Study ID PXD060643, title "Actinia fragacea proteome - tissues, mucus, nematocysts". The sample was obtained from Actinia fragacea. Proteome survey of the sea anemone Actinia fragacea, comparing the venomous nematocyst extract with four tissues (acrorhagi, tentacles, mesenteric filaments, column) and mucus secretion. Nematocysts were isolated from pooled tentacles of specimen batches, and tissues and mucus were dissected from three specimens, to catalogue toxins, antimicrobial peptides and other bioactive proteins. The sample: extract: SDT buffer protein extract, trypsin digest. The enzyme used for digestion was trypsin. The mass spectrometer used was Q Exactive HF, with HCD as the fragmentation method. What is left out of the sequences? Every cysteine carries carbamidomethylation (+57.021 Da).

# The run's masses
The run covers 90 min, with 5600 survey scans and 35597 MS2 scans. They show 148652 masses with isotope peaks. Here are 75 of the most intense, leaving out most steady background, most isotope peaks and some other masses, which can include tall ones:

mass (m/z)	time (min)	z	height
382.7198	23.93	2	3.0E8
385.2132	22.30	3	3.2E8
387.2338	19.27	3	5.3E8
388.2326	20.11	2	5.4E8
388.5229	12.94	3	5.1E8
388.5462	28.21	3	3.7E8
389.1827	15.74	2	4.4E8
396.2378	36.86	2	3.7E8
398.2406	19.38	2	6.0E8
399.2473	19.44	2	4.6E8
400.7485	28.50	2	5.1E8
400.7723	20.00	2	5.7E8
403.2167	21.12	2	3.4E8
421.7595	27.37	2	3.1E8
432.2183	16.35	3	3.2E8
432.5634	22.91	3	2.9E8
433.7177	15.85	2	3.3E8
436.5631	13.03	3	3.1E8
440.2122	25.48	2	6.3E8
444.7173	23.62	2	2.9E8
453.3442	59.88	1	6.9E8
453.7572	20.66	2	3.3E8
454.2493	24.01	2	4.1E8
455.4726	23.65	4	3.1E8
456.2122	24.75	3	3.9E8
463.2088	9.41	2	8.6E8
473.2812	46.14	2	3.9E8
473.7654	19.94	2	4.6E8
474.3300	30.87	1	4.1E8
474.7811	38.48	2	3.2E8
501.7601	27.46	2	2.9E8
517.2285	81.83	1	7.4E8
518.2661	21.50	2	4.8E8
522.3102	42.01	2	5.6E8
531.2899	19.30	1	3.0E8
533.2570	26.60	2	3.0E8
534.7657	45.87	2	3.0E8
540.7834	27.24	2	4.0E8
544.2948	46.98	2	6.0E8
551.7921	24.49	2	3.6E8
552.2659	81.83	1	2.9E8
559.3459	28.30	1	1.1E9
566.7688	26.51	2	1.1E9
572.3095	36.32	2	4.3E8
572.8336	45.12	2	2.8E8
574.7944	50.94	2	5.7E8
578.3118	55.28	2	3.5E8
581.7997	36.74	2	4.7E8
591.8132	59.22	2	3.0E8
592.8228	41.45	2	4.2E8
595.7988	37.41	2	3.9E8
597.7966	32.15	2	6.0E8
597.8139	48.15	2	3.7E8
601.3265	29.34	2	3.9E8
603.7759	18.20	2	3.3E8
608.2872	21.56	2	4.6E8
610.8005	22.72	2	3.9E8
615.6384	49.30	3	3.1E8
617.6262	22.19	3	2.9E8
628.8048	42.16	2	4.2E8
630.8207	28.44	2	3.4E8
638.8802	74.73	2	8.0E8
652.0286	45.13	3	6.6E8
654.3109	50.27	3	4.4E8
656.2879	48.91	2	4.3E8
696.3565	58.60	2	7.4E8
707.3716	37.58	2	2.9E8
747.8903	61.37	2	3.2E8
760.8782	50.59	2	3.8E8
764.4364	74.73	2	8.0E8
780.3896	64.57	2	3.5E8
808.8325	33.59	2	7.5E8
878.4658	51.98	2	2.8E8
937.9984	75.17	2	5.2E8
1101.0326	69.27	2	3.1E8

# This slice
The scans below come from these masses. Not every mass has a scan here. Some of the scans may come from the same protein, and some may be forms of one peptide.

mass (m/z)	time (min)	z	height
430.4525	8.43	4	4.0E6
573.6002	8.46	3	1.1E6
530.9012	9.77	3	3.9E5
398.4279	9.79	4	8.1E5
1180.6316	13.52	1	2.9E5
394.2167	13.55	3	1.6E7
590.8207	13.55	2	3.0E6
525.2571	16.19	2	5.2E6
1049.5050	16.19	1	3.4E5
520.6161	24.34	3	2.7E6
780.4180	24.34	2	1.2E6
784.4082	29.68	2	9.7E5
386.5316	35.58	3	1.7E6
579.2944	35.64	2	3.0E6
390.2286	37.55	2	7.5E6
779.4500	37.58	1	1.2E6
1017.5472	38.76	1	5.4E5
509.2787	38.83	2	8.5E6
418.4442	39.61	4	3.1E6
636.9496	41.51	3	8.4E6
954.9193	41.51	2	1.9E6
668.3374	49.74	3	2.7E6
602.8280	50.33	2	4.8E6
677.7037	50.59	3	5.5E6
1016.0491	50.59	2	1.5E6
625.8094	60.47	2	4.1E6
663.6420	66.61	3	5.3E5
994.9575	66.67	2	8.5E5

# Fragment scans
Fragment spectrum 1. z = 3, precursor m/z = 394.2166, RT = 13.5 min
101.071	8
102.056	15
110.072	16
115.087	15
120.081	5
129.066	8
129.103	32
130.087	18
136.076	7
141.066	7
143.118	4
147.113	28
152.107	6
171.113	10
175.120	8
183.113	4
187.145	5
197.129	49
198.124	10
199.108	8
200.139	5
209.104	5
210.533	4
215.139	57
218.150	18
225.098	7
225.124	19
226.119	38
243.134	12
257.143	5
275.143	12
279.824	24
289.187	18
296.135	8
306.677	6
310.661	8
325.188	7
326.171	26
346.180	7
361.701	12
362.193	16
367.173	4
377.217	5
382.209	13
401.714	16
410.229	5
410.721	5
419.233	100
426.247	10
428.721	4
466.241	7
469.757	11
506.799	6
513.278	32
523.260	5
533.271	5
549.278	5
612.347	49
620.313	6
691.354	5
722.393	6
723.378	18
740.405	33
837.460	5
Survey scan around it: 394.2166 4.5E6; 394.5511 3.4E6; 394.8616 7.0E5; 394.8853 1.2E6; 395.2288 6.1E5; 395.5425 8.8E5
Peaks accounted for: 419.233 -> y8^2+, 215.139 -> a2, 612.347 -> y6, 226.119 -> internal-PQ, 740.405 -> y7, 129.103 -> y1-H2O, 513.278 -> y5, 147.113 -> y1, 326.171 -> b3-H2O, 279.824 -> y8^3+, 225.124 -> b2-H2O, 723.378 -> y7-NH3, 289.187 -> y3, 130.087 -> y1-NH3, 218.150 -> y2, 362.193 -> y7-NH3^2+, 110.072 -> imm H, 102.056 -> a1, 361.701 -> y7-H2O^2+, 243.134 -> b2, 469.757 -> y9^2+, 171.113 -> internal-TP-CO, 426.247 -> y4, 198.124 -> internal-PQ-CO, 296.135 -> internal-SHA, 101.071 -> imm Q, 199.108 -> internal-TP, 325.188 -> internal-PQV, 225.098 -> internal-SH, 306.677 -> y6^2+, 620.313 -> internal-PQVSHA, 722.393 -> y7-H2O, 200.139 -> y2-H2O, 549.278 -> internal-PQVSH, 837.460 -> y8, 410.229 -> y8-H2O^2+, 209.104 -> internal-HA, 257.143 -> y5^2+, 410.721 -> y8-NH3^2+, 367.173 -> internal-SHAA
Suggested sequence: ELTPQVSHAAK
Match confidence: firm

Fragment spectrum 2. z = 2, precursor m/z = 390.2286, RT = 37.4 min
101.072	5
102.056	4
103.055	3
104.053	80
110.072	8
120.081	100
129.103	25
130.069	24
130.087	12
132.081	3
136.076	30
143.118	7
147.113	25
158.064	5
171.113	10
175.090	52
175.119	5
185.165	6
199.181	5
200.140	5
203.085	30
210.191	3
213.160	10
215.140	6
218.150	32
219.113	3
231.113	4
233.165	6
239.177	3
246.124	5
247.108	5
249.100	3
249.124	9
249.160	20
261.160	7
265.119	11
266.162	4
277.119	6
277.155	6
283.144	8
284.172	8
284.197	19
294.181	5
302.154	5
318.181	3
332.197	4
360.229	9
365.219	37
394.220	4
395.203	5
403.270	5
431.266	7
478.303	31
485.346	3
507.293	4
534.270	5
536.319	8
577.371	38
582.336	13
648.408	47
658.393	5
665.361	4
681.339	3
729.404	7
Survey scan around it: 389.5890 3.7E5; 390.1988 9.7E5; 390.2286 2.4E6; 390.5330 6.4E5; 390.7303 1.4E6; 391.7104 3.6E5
Peaks accounted for: 120.081 -> imm F, 104.053 -> imm M, 175.090 -> a2, 648.408 -> y6, 577.371 -> y5, 365.219 -> y3, 218.150 -> y2, 478.303 -> y4, 203.085 -> b2, 129.103 -> y1-H2O, 147.113 -> y1, 284.197 -> internal-AVL, 130.087 -> y1-NH3, 213.160 -> internal-VL, 171.113 -> internal-AV, 360.229 -> internal-VLF, 261.160 -> internal-LF, 431.266 -> internal-AVLF, 143.118 -> internal-AV-CO, 185.165 -> internal-VL-CO, 233.165 -> internal-LF-CO, 302.154 -> b3, 200.140 -> y2-H2O, 332.197 -> internal-LFA, 219.113 -> internal-FA
Suggested sequence: MAVLFAK
Match confidence: firm

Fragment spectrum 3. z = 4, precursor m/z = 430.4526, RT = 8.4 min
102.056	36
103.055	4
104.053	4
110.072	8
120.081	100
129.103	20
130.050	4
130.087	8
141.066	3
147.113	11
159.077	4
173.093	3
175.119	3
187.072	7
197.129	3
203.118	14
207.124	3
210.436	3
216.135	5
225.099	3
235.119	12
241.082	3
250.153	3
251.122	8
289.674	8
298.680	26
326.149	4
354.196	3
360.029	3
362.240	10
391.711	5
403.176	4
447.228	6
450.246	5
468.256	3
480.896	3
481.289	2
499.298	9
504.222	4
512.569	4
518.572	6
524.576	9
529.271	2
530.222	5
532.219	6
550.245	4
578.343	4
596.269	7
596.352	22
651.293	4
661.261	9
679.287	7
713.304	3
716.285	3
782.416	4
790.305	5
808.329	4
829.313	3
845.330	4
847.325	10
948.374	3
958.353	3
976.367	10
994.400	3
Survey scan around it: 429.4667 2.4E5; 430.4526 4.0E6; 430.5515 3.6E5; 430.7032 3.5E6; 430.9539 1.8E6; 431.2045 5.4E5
Peaks accounted for: 120.081 -> imm F, 102.056 -> imm E, 298.680 -> y5^2+, 596.352 -> y5, 129.103 -> y1-H2O, 235.119 -> internal-PH, 147.113 -> y1, 362.240 -> y3, 499.298 -> y4, 524.576 -> y13^3+, 251.122 -> a2, 289.674 -> y5-H2O^2+, 110.072 -> imm H, 130.087 -> y1-NH3, 187.072 -> internal-EG, 679.287 -> b5, 447.228 -> y8-H2O^2+, 532.219 -> internal-MRDE, 450.246 -> internal-PHSK, 216.135 -> internal-SK, 391.711 -> y7^2+, 530.222 -> internal-RDEE, 808.329 -> b6, 403.176 -> internal-MRD, 782.416 -> y7, 578.343 -> y5-H2O, 159.077 -> internal-EG-CO, 104.053 -> imm M, 651.293 -> a5, 550.245 -> b4, 225.099 -> internal-HS, 207.124 -> internal-PH-CO, 480.896 -> y12^3+, 250.153 -> y4^2+, 994.400 -> b8, 354.196 -> y6-H2O^2+, 481.289 -> y4-H2O
Suggested sequence: FMRDEEEGEPHSKK
Match confidence: firm

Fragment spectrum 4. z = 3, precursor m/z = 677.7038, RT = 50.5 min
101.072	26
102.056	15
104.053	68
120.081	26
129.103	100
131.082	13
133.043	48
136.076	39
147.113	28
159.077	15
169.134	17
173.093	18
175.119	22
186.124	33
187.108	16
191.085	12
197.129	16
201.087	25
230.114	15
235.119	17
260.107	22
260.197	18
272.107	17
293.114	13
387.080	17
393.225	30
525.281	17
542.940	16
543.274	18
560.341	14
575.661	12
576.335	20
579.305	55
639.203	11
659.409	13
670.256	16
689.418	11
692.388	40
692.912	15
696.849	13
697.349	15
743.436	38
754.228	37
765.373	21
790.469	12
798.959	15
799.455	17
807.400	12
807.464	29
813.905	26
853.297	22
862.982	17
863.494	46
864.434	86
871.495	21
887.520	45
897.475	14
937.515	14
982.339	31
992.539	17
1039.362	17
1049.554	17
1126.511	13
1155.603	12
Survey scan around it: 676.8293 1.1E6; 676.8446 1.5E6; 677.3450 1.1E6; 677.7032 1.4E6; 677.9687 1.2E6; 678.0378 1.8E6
Peaks accounted for: 129.103 -> y1-H2O, 104.053 -> imm M, 887.520 -> y8, 743.436 -> y13^2+, 807.464 -> y14^2+, 147.113 -> y1, 101.072 -> imm Q, 813.905 -> b15-NH3^2+, 871.495 -> y15^2+, 576.335 -> y5, 260.197 -> y2, 799.455 -> y14-NH3^2+ isotope, 862.982 -> y15-NH3^2+, 272.107 -> b3-H2O, 159.077 -> b2, 798.959 -> y14-NH3^2+, 692.912 -> y12^2+, 131.082 -> a2, 790.469 -> y7, 689.418 -> y6
Suggested sequence: ASMQQTIDRIPTISTQLK
Match confidence: firm

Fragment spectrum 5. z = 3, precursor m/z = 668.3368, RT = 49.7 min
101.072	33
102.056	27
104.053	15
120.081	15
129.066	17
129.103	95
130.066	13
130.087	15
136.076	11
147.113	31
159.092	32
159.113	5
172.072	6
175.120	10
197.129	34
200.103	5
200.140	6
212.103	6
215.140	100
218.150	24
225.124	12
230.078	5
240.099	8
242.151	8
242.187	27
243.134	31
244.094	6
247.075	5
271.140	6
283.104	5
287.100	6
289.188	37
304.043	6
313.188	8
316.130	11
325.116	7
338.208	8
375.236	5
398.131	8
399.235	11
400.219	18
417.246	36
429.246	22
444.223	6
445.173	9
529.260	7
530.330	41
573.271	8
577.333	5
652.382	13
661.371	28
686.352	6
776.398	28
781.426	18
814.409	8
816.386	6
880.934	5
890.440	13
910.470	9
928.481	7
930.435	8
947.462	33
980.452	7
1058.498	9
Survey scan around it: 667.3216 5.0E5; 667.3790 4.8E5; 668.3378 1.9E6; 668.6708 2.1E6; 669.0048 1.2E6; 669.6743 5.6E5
Peaks accounted for: 215.140 -> a2, 129.103 -> y1-H2O, 530.330 -> y5, 289.188 -> y3, 417.246 -> y4, 947.462 -> y9, 101.072 -> imm Q, 159.092 -> imm W, 243.134 -> b2, 147.113 -> y1, 776.398 -> y7, 661.371 -> y6, 102.056 -> a1, 242.187 -> internal-LK, 218.150 -> y2, 400.219 -> b6^2+, 781.426 -> b6-H2O, 130.087 -> y1-NH3, 104.053 -> imm M, 652.382 -> b5-H2O, 890.440 -> y8, 225.124 -> b2-H2O, 399.235 -> y4-H2O, 316.130 -> internal-WE, 910.470 -> b7-H2O, 445.173 -> internal-WEE, 1058.498 -> y10-NH3, 338.208 -> b3-H2O, 573.271 -> internal-KWEE, 930.435 -> y9-NH3, 313.188 -> internal-IQA, 242.151 -> internal-IQ, 529.260 -> y10-H2O^2+, 928.481 -> b7, 287.100 -> internal-GND, 200.140 -> y2-H2O, 172.072 -> internal-GN, 271.140 -> internal-QAA, 444.223 -> internal-KWE, 230.078 -> internal-ND, 200.103 -> internal-QA, 247.075 -> internal-DM, 880.934 -> y15^2+
Suggested sequence: EILKWEEQGNDMIQAAK
Match confidence: firm

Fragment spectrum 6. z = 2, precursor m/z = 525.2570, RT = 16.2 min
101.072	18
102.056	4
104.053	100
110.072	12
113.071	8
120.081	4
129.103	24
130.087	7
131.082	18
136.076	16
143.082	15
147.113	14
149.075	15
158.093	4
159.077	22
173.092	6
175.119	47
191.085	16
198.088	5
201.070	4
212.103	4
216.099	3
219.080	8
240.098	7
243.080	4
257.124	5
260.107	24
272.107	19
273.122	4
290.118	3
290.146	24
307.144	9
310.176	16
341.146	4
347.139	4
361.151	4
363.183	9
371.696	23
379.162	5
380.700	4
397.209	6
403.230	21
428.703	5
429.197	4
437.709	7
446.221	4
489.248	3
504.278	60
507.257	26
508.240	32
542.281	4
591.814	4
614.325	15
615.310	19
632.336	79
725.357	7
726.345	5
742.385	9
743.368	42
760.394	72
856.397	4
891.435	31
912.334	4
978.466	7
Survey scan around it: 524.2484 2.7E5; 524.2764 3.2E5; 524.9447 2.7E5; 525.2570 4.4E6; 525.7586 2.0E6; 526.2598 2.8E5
Peaks accounted for: 104.053 -> imm M, 632.336 -> y5, 760.394 -> y6, 504.278 -> y4, 175.119 -> y1, 743.368 -> y6-NH3, 891.435 -> y7, 260.107 -> internal-MQ, 290.146 -> y2, 371.696 -> y6-H2O^2+, 159.077 -> b2, 403.230 -> y3, 272.107 -> b3-H2O, 615.310 -> y5-NH3, 131.082 -> a2, 101.072 -> imm Q, 191.085 -> internal-SM-CO, 614.325 -> y5-H2O, 742.385 -> y6-H2O, 219.080 -> internal-SM, 437.709 -> y7-NH3^2+, 978.466 -> y8, 257.124 -> internal-QQ, 347.139 -> internal-SMQ, 380.700 -> y6^2+, 273.122 -> y2-NH3, 201.070 -> internal-SM-H2O, 446.221 -> y7^2+, 158.093 -> y1-NH3, 290.118 -> b3
Suggested sequence: ASMQQTIDR
Match confidence: firm

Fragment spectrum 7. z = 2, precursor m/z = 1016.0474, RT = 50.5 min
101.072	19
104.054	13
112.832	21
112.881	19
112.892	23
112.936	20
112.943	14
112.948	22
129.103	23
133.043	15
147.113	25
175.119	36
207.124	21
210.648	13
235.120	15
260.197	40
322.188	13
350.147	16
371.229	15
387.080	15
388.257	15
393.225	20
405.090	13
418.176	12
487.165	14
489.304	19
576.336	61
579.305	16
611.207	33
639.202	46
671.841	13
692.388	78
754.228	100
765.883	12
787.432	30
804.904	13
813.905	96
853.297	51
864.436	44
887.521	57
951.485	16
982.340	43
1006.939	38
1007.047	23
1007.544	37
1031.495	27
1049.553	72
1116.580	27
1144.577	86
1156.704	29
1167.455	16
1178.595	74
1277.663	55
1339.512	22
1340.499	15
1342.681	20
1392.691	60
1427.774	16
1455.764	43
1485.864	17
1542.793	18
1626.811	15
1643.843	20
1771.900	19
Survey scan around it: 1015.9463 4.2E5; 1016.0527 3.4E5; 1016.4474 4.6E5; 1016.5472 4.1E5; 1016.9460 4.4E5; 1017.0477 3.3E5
The same neutral mass as scan 4, at another charge and at about the same time. The peaks in common include that scan's y1, y2, y5 and y8.
Peaks accounted for: 813.905 -> b15-NH3^2+, 1144.577 -> b10, 576.336 -> y5, 887.521 -> y8, 1455.764 -> b13, 260.197 -> y2, 1007.544 -> prec-NH3^2+, 1156.704 -> y10, 1031.495 -> b9, 1116.580 -> a10, 147.113 -> y1, 129.103 -> y1-H2O, 1007.047 -> prec-H2O^2+, 1342.681 -> b12, 1643.843 -> b15, 101.072 -> imm Q, 489.304 -> y4, 1771.900 -> b16, 1542.793 -> b14, 1485.864 -> y13, 1427.774 -> a13, 371.229 -> y3-NH3, 388.257 -> y3, 1626.811 -> b15-NH3, 104.054 -> imm M, 671.841 -> b12^2+, 418.176 -> b4
Suggested sequence: ASMQQTIDRIPTISTQLK
Match confidence: firm

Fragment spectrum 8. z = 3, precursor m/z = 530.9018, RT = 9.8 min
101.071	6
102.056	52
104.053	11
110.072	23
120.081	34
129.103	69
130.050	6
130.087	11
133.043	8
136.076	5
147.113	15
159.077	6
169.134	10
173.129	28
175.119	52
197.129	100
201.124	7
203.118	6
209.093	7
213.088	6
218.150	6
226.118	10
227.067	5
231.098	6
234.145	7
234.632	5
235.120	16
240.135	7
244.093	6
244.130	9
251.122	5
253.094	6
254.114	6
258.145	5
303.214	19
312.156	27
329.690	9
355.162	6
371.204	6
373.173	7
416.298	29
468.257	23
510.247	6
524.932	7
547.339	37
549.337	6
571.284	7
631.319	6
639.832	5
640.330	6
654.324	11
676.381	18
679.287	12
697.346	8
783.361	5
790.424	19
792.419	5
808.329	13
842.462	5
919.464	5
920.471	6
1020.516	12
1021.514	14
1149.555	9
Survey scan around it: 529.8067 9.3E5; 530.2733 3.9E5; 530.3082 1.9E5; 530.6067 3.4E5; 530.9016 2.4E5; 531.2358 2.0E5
Compared with scan 3, the neutral mass is about 128.10 Da lighter. Recurring here: that scan's b5, b6 and y1. Moved by the same mass, divided by the ion's charge: scan 3's y3 to 234.145 (y2 here), y4 to 371.204 (y3 here), y5 to 468.257 (y4 here), y5^2+ to 234.632 (y4^2+ here), y7 to 654.324 (y6 here).
Peaks accounted for: 129.103 -> y1-H2O, 102.056 -> imm E, 120.081 -> imm F, 110.072 -> imm H, 468.257 -> y4, 147.113 -> y1, 808.329 -> b6, 679.287 -> b5, 130.087 -> y1-NH3, 104.053 -> imm M, 654.324 -> y6, 226.118 -> y4-NH3^2+, 234.145 -> y2, 371.204 -> y3, 251.122 -> a2, 234.632 -> y4^2+, 783.361 -> y7
Suggested sequence: FMRDEEEGEPHSK
Match confidence: firm

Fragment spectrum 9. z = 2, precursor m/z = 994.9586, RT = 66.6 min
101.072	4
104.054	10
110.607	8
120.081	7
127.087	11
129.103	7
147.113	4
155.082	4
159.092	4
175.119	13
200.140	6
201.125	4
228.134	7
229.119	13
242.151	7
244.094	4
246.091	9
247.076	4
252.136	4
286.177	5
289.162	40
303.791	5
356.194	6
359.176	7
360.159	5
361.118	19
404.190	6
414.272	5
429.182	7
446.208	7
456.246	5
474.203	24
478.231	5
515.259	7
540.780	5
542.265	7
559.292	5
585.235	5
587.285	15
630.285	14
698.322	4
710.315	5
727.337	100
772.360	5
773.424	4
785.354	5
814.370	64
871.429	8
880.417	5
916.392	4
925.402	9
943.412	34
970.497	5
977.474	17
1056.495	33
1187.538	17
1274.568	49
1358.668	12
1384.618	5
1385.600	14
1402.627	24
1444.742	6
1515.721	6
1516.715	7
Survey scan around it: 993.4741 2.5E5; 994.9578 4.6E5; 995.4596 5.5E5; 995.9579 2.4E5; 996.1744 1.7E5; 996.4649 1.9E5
Peaks accounted for: 727.337 -> y6, 814.370 -> y7, 1274.568 -> y11, 289.162 -> y2, 943.412 -> y8, 1056.495 -> y9, 474.203 -> b4, 1402.627 -> y12, 361.118 -> internal-DMN, 1187.538 -> y10, 587.285 -> b5, 630.285 -> y5, 1385.600 -> y12-NH3, 175.119 -> y1, 229.119 -> b2, 104.054 -> imm M, 246.091 -> internal-MN, 925.402 -> y8-H2O, 228.134 -> internal-NL, 1516.715 -> y13 isotope, 359.176 -> internal-MNL, 446.208 -> a4, 242.151 -> internal-LQ, 1515.721 -> y13, 356.194 -> internal-NLQ, 404.190 -> y3, 200.140 -> internal-NL-CO, 710.315 -> y6-NH3, 785.354 -> b7-NH3, 1384.618 -> y12-H2O, 559.292 -> a5, 360.159 -> b3, 101.072 -> imm Q, 201.125 -> a2, 698.322 -> b6-NH3, 247.076 -> internal-DM, 916.392 -> b8-NH3
Suggested sequence: IDMNLQSMLESPPEDNR
Match confidence: firm

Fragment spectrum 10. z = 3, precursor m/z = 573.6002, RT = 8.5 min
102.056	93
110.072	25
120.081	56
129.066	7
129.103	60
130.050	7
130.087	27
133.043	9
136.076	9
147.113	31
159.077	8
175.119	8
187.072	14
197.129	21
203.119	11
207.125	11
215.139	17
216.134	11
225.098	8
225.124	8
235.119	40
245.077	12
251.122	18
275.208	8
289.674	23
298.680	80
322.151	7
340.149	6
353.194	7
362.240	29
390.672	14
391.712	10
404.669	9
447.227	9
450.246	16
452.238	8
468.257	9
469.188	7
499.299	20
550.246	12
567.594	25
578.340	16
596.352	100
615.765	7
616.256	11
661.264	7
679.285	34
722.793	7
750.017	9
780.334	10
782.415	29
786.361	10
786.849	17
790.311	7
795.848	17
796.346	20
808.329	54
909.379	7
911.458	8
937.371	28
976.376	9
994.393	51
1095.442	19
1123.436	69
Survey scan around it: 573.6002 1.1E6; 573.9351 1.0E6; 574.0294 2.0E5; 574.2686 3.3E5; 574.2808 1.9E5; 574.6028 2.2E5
Same neutral mass as scan 3, at another charge and at about the same time. The peaks in common include that scan's b8, y1, y3, y4, y5, y5^2+, y7 and y7^2+.
Peaks accounted for: 596.352 -> y5, 102.056 -> imm E, 298.680 -> y5^2+, 1123.436 -> b9, 129.103 -> y1-H2O, 120.081 -> imm F, 808.329 -> b6, 994.393 -> b8, 235.119 -> internal-PH, 679.285 -> b5, 147.113 -> y1, 782.415 -> y7, 362.240 -> y3, 937.371 -> b7, 130.087 -> y1-NH3, 110.072 -> imm H, 567.594 -> prec-H2O^3+, 289.674 -> y5-H2O^2+, 499.299 -> y4, 1095.442 -> a9, 251.122 -> a2, 786.849 -> b13^2+, 450.246 -> internal-PHSK, 578.340 -> y5-H2O, 187.072 -> internal-EG, 245.077 -> internal-DE, 550.246 -> b4, 207.125 -> internal-PH-CO, 216.134 -> internal-SK, 786.361 -> y13^2+, 391.712 -> y7^2+, 780.334 -> a6, 404.669 -> b6^2+, 447.227 -> y8-H2O^2+, 976.376 -> b8-H2O, 911.458 -> y8, 159.077 -> internal-EG-CO, 275.208 -> y2, 225.098 -> internal-HS, 469.188 -> b7^2+, 353.194 -> internal-HSK, 909.379 -> a7, 322.151 -> internal-PHS, 722.793 -> b12^2+, 340.149 -> b5^2+
Suggested sequence: FMRDEEEGEPHSKK
Match confidence: firm

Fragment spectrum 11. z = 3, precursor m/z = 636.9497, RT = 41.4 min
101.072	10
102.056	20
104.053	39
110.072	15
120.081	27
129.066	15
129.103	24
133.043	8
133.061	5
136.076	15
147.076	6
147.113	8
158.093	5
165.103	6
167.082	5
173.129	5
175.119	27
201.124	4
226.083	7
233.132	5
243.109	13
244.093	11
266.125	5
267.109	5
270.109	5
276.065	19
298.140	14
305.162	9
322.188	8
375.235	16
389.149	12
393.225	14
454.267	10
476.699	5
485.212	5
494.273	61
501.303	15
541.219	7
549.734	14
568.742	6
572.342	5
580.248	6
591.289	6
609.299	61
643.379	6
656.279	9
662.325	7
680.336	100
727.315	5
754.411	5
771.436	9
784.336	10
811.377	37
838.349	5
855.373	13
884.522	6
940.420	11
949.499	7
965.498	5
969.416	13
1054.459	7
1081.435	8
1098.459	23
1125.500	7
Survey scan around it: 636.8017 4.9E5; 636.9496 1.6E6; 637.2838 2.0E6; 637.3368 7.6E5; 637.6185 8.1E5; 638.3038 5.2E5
Peaks accounted for: 680.336 -> y6, 609.299 -> y5, 494.273 -> y4, 104.053 -> imm M, 811.377 -> y7, 175.119 -> y1, 120.081 -> imm F, 1098.459 -> b10, 102.056 -> imm E, 129.066 -> b2, 110.072 -> imm H, 393.225 -> y3, 549.734 -> b10^2+, 243.109 -> b3, 855.373 -> b8, 969.416 -> b9, 244.093 -> internal-NE, 940.420 -> y8, 101.072 -> a2, 784.336 -> b7, 305.162 -> y2-NH3, 656.279 -> b6, 322.188 -> y2, 1081.435 -> b10-NH3, 226.083 -> b3-NH3, 662.325 -> y6-H2O, 1125.500 -> y10, 541.219 -> b10-NH3^2+, 1054.459 -> y9, 591.289 -> y5-H2O, 485.212 -> b9^2+, 838.349 -> b8-NH3, 267.109 -> internal-EH, 158.093 -> y1-NH3, 266.125 -> internal-HQ, 476.699 -> b9-NH3^2+
Suggested sequence: AGNFEHQANEMADTAFR
Match confidence: firm

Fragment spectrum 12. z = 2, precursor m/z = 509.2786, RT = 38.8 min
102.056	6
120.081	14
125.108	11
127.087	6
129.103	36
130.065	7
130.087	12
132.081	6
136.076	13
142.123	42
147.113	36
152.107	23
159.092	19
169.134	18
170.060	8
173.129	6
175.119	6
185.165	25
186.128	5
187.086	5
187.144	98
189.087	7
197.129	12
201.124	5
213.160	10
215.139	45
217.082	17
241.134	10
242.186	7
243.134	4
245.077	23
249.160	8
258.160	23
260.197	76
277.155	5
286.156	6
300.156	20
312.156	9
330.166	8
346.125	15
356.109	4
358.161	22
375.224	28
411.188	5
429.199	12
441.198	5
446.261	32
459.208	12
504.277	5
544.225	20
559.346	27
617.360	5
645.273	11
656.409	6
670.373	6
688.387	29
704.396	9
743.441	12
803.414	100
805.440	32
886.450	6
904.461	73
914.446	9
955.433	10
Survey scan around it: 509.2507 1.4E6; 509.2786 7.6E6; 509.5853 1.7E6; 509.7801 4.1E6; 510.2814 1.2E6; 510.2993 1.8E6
Peaks accounted for: 803.414 -> y7, 187.144 -> a2, 260.197 -> y2, 904.461 -> y8, 215.139 -> b2, 129.103 -> y1-H2O, 147.113 -> y1, 446.261 -> y4, 688.387 -> y6, 375.224 -> y3, 559.346 -> y5, 245.077 -> internal-DE, 358.161 -> internal-DEL, 300.156 -> internal-LAD, 217.082 -> internal-TD, 346.125 -> internal-TDE, 130.087 -> y1-NH3, 429.199 -> internal-DELA, 459.208 -> b4, 197.129 -> b2-H2O, 312.156 -> b3-H2O, 330.166 -> b3, 189.087 -> internal-TD-CO, 242.186 -> y2-H2O, 886.450 -> y8-H2O, 670.373 -> y6-H2O, 102.056 -> imm E, 441.198 -> b4-H2O, 243.134 -> internal-EL
Suggested sequence: LTDELADLK
Match confidence: firm

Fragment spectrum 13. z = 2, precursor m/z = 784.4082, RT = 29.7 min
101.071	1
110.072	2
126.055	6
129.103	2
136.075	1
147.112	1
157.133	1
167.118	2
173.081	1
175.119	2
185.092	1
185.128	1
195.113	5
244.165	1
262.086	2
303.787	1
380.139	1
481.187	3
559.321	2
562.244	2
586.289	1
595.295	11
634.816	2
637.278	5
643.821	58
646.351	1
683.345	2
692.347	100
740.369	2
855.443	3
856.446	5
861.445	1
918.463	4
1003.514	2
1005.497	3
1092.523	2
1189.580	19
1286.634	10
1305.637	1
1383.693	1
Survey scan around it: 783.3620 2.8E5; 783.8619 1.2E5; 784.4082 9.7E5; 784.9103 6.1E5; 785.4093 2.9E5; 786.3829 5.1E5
Peaks accounted for: 692.347 -> y15^2+, 643.821 -> y14^2+, 1189.580 -> y13, 595.295 -> y13^2+, 1286.634 -> y14, 195.113 -> internal-PP, 918.463 -> y10, 1005.497 -> y11, 1092.523 -> y12, 683.345 -> y15-H2O^2+, 167.118 -> b2-H2O, 634.816 -> y14-H2O^2+, 175.119 -> y1, 559.321 -> y5, 185.128 -> b2, 157.133 -> a2, 185.092 -> internal-PS, 861.445 -> y9, 1383.693 -> y15, 646.351 -> y6, 586.289 -> y13-H2O^2+
Suggested sequence: LAPPPSSGGSASPLSSR
Match confidence: firm

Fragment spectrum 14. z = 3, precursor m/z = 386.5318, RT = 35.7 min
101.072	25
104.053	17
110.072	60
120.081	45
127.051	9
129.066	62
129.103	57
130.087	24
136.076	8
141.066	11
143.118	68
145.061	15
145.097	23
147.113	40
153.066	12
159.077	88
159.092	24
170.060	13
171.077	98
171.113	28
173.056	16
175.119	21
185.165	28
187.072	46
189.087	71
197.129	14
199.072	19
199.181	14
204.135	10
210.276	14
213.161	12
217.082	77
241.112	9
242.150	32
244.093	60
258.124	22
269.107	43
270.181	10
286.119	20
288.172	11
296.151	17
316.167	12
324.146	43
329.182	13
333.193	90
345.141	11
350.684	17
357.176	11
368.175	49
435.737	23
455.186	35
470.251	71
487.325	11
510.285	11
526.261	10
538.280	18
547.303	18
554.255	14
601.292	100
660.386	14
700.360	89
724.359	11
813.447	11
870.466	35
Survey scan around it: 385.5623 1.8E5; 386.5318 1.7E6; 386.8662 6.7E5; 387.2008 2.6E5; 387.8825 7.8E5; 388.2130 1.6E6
Peaks accounted for: 601.292 -> y4, 333.193 -> y2, 700.360 -> y5, 217.082 -> b2, 470.251 -> y3, 189.087 -> a2, 244.093 -> internal-DAG, 110.072 -> imm H, 129.103 -> y1-H2O, 368.175 -> internal-VMH, 147.113 -> y1, 455.186 -> internal-MHW, 870.466 -> y7, 242.150 -> internal-AGL, 130.087 -> y1-NH3, 159.092 -> imm W, 435.737 -> y7^2+, 199.072 -> b2-H2O, 350.684 -> y5^2+, 104.053 -> imm M, 554.255 -> internal-VMHW, 316.167 -> y2-NH3, 813.447 -> y6, 345.141 -> b4, 357.176 -> internal-DAGL, 270.181 -> internal-GLV
Suggested sequence: TDAGLVMHWK
Match confidence: firm

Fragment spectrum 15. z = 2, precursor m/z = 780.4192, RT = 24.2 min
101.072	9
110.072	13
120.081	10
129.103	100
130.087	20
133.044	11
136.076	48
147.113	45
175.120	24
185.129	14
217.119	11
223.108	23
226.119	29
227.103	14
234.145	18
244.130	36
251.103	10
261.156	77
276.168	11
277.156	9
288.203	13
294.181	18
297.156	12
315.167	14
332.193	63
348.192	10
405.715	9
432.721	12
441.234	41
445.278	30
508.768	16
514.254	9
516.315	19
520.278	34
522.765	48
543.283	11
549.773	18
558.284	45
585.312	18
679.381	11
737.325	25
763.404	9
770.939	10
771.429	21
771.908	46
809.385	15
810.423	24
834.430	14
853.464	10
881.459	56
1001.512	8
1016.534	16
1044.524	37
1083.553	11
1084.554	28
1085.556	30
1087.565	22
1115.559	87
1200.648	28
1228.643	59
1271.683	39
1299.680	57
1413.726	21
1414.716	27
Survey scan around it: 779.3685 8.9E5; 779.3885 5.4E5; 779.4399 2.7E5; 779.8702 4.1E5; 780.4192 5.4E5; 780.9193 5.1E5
Peaks accounted for: 129.103 -> y1-H2O, 1115.559 -> b11, 261.156 -> y2, 332.193 -> y3, 1228.643 -> b12, 1299.680 -> b13, 881.459 -> b9, 522.765 -> b10^2+, 136.076 -> imm Y, 771.908 -> prec-NH3^2+, 147.113 -> y1, 558.284 -> b11^2+, 441.234 -> b9^2+, 1271.683 -> a13, 1044.524 -> b10, 244.130 -> y2-NH3, 445.278 -> y4, 226.119 -> internal-PQ, 1200.648 -> a12, 810.423 -> b8, 1087.565 -> a11, 1413.726 -> b14, 130.087 -> y1-NH3, 516.315 -> y5, 549.773 -> b11-NH3^2+, 585.312 -> b6, 1016.534 -> a10, 185.129 -> internal-AL, 315.167 -> y3-NH3, 432.721 -> b9-NH3^2+, 297.156 -> internal-PQA, 679.381 -> y6, 853.464 -> a9, 348.192 -> internal-YAL, 101.072 -> imm Q, 405.715 -> b8^2+, 514.254 -> b10-NH3^2+
Suggested sequence: RGLGNSPQAYALANK
Match confidence: firm

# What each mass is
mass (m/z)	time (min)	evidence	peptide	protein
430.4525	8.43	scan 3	FMRDEEEGEPHSKK	Vinculin (A0A6P8HPZ5)
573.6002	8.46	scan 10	FMRDEEEGEPHSKK	Vinculin (A0A6P8HPZ5)
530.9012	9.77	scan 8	FMRDEEEGEPHSK	Vinculin (A0A6P8HPZ5)
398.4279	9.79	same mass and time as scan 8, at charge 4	FMRDEEEGEPHSK	Vinculin (A0A6P8HPZ5)
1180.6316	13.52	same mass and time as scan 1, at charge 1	ELTPQVSHAAK	Vinculin (A0A6P8HPZ5)
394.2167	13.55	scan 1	ELTPQVSHAAK	Vinculin (A0A6P8HPZ5)
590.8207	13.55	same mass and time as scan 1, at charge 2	ELTPQVSHAAK	Vinculin (A0A6P8HPZ5)
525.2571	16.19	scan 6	ASMQQTIDR	Vinculin (A0A6P8HPZ5)
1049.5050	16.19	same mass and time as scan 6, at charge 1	ASMQQTIDR	Vinculin (A0A6P8HPZ5)
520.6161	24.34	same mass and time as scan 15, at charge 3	RGLGNSPQAYALANK	Vinculin (A0A6P8HPZ5)
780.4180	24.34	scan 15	RGLGNSPQAYALANK	Vinculin (A0A6P8HPZ5)
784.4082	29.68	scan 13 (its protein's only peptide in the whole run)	LAPPPSSGGSASPLSSR	NECAP-like protein CG9132 (A0A6P8HA62) (rests on one peptide)
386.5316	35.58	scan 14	TDAGLVMHWK	Vinculin (A0A6P8HPZ5)
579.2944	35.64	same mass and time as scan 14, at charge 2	TDAGLVMHWK	Vinculin (A0A6P8HPZ5)
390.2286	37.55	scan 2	MAVLFAK	Vinculin (A0A6P8HPZ5)
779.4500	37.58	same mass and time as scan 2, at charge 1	MAVLFAK	Vinculin (A0A6P8HPZ5)
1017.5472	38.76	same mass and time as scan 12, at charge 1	LTDELADLK	Vinculin (A0A6P8HPZ5)
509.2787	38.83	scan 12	LTDELADLK	Vinculin (A0A6P8HPZ5)
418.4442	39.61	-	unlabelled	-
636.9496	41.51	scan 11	AGNFEHQANEMADTAFR	Vinculin (A0A6P8HPZ5)
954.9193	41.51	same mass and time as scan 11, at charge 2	AGNFEHQANEMADTAFR	Vinculin (A0A6P8HPZ5)
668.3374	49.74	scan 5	EILKWEEQGNDMIQAAK	Vinculin (A0A6P8HPZ5)
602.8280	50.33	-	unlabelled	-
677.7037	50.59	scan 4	ASMQQTIDRIPTISTQLK	Vinculin (A0A6P8HPZ5)
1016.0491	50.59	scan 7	ASMQQTIDRIPTISTQLK	Vinculin (A0A6P8HPZ5)
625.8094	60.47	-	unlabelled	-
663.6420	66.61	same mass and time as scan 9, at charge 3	IDMNLQSMLESPPEDNR	Vinculin (A0A6P8HPZ5)
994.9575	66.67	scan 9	IDMNLQSMLESPPEDNR	Vinculin (A0A6P8HPZ5)

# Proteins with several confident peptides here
- Scans 1, 2, 3, 4, 5, 6, 7, 8, 9, 10, 11, 12, 14 and 15: 12 peptides of Vinculin (LOC116293823, A0A6P8HPZ5, Actinia tenebrosa). These scans cover residues 440-448, 450-464, 519-535, 560-570, 786-802, 813-829, 831-837, 841-854, 888-905 and 957-966 of its 970 residues.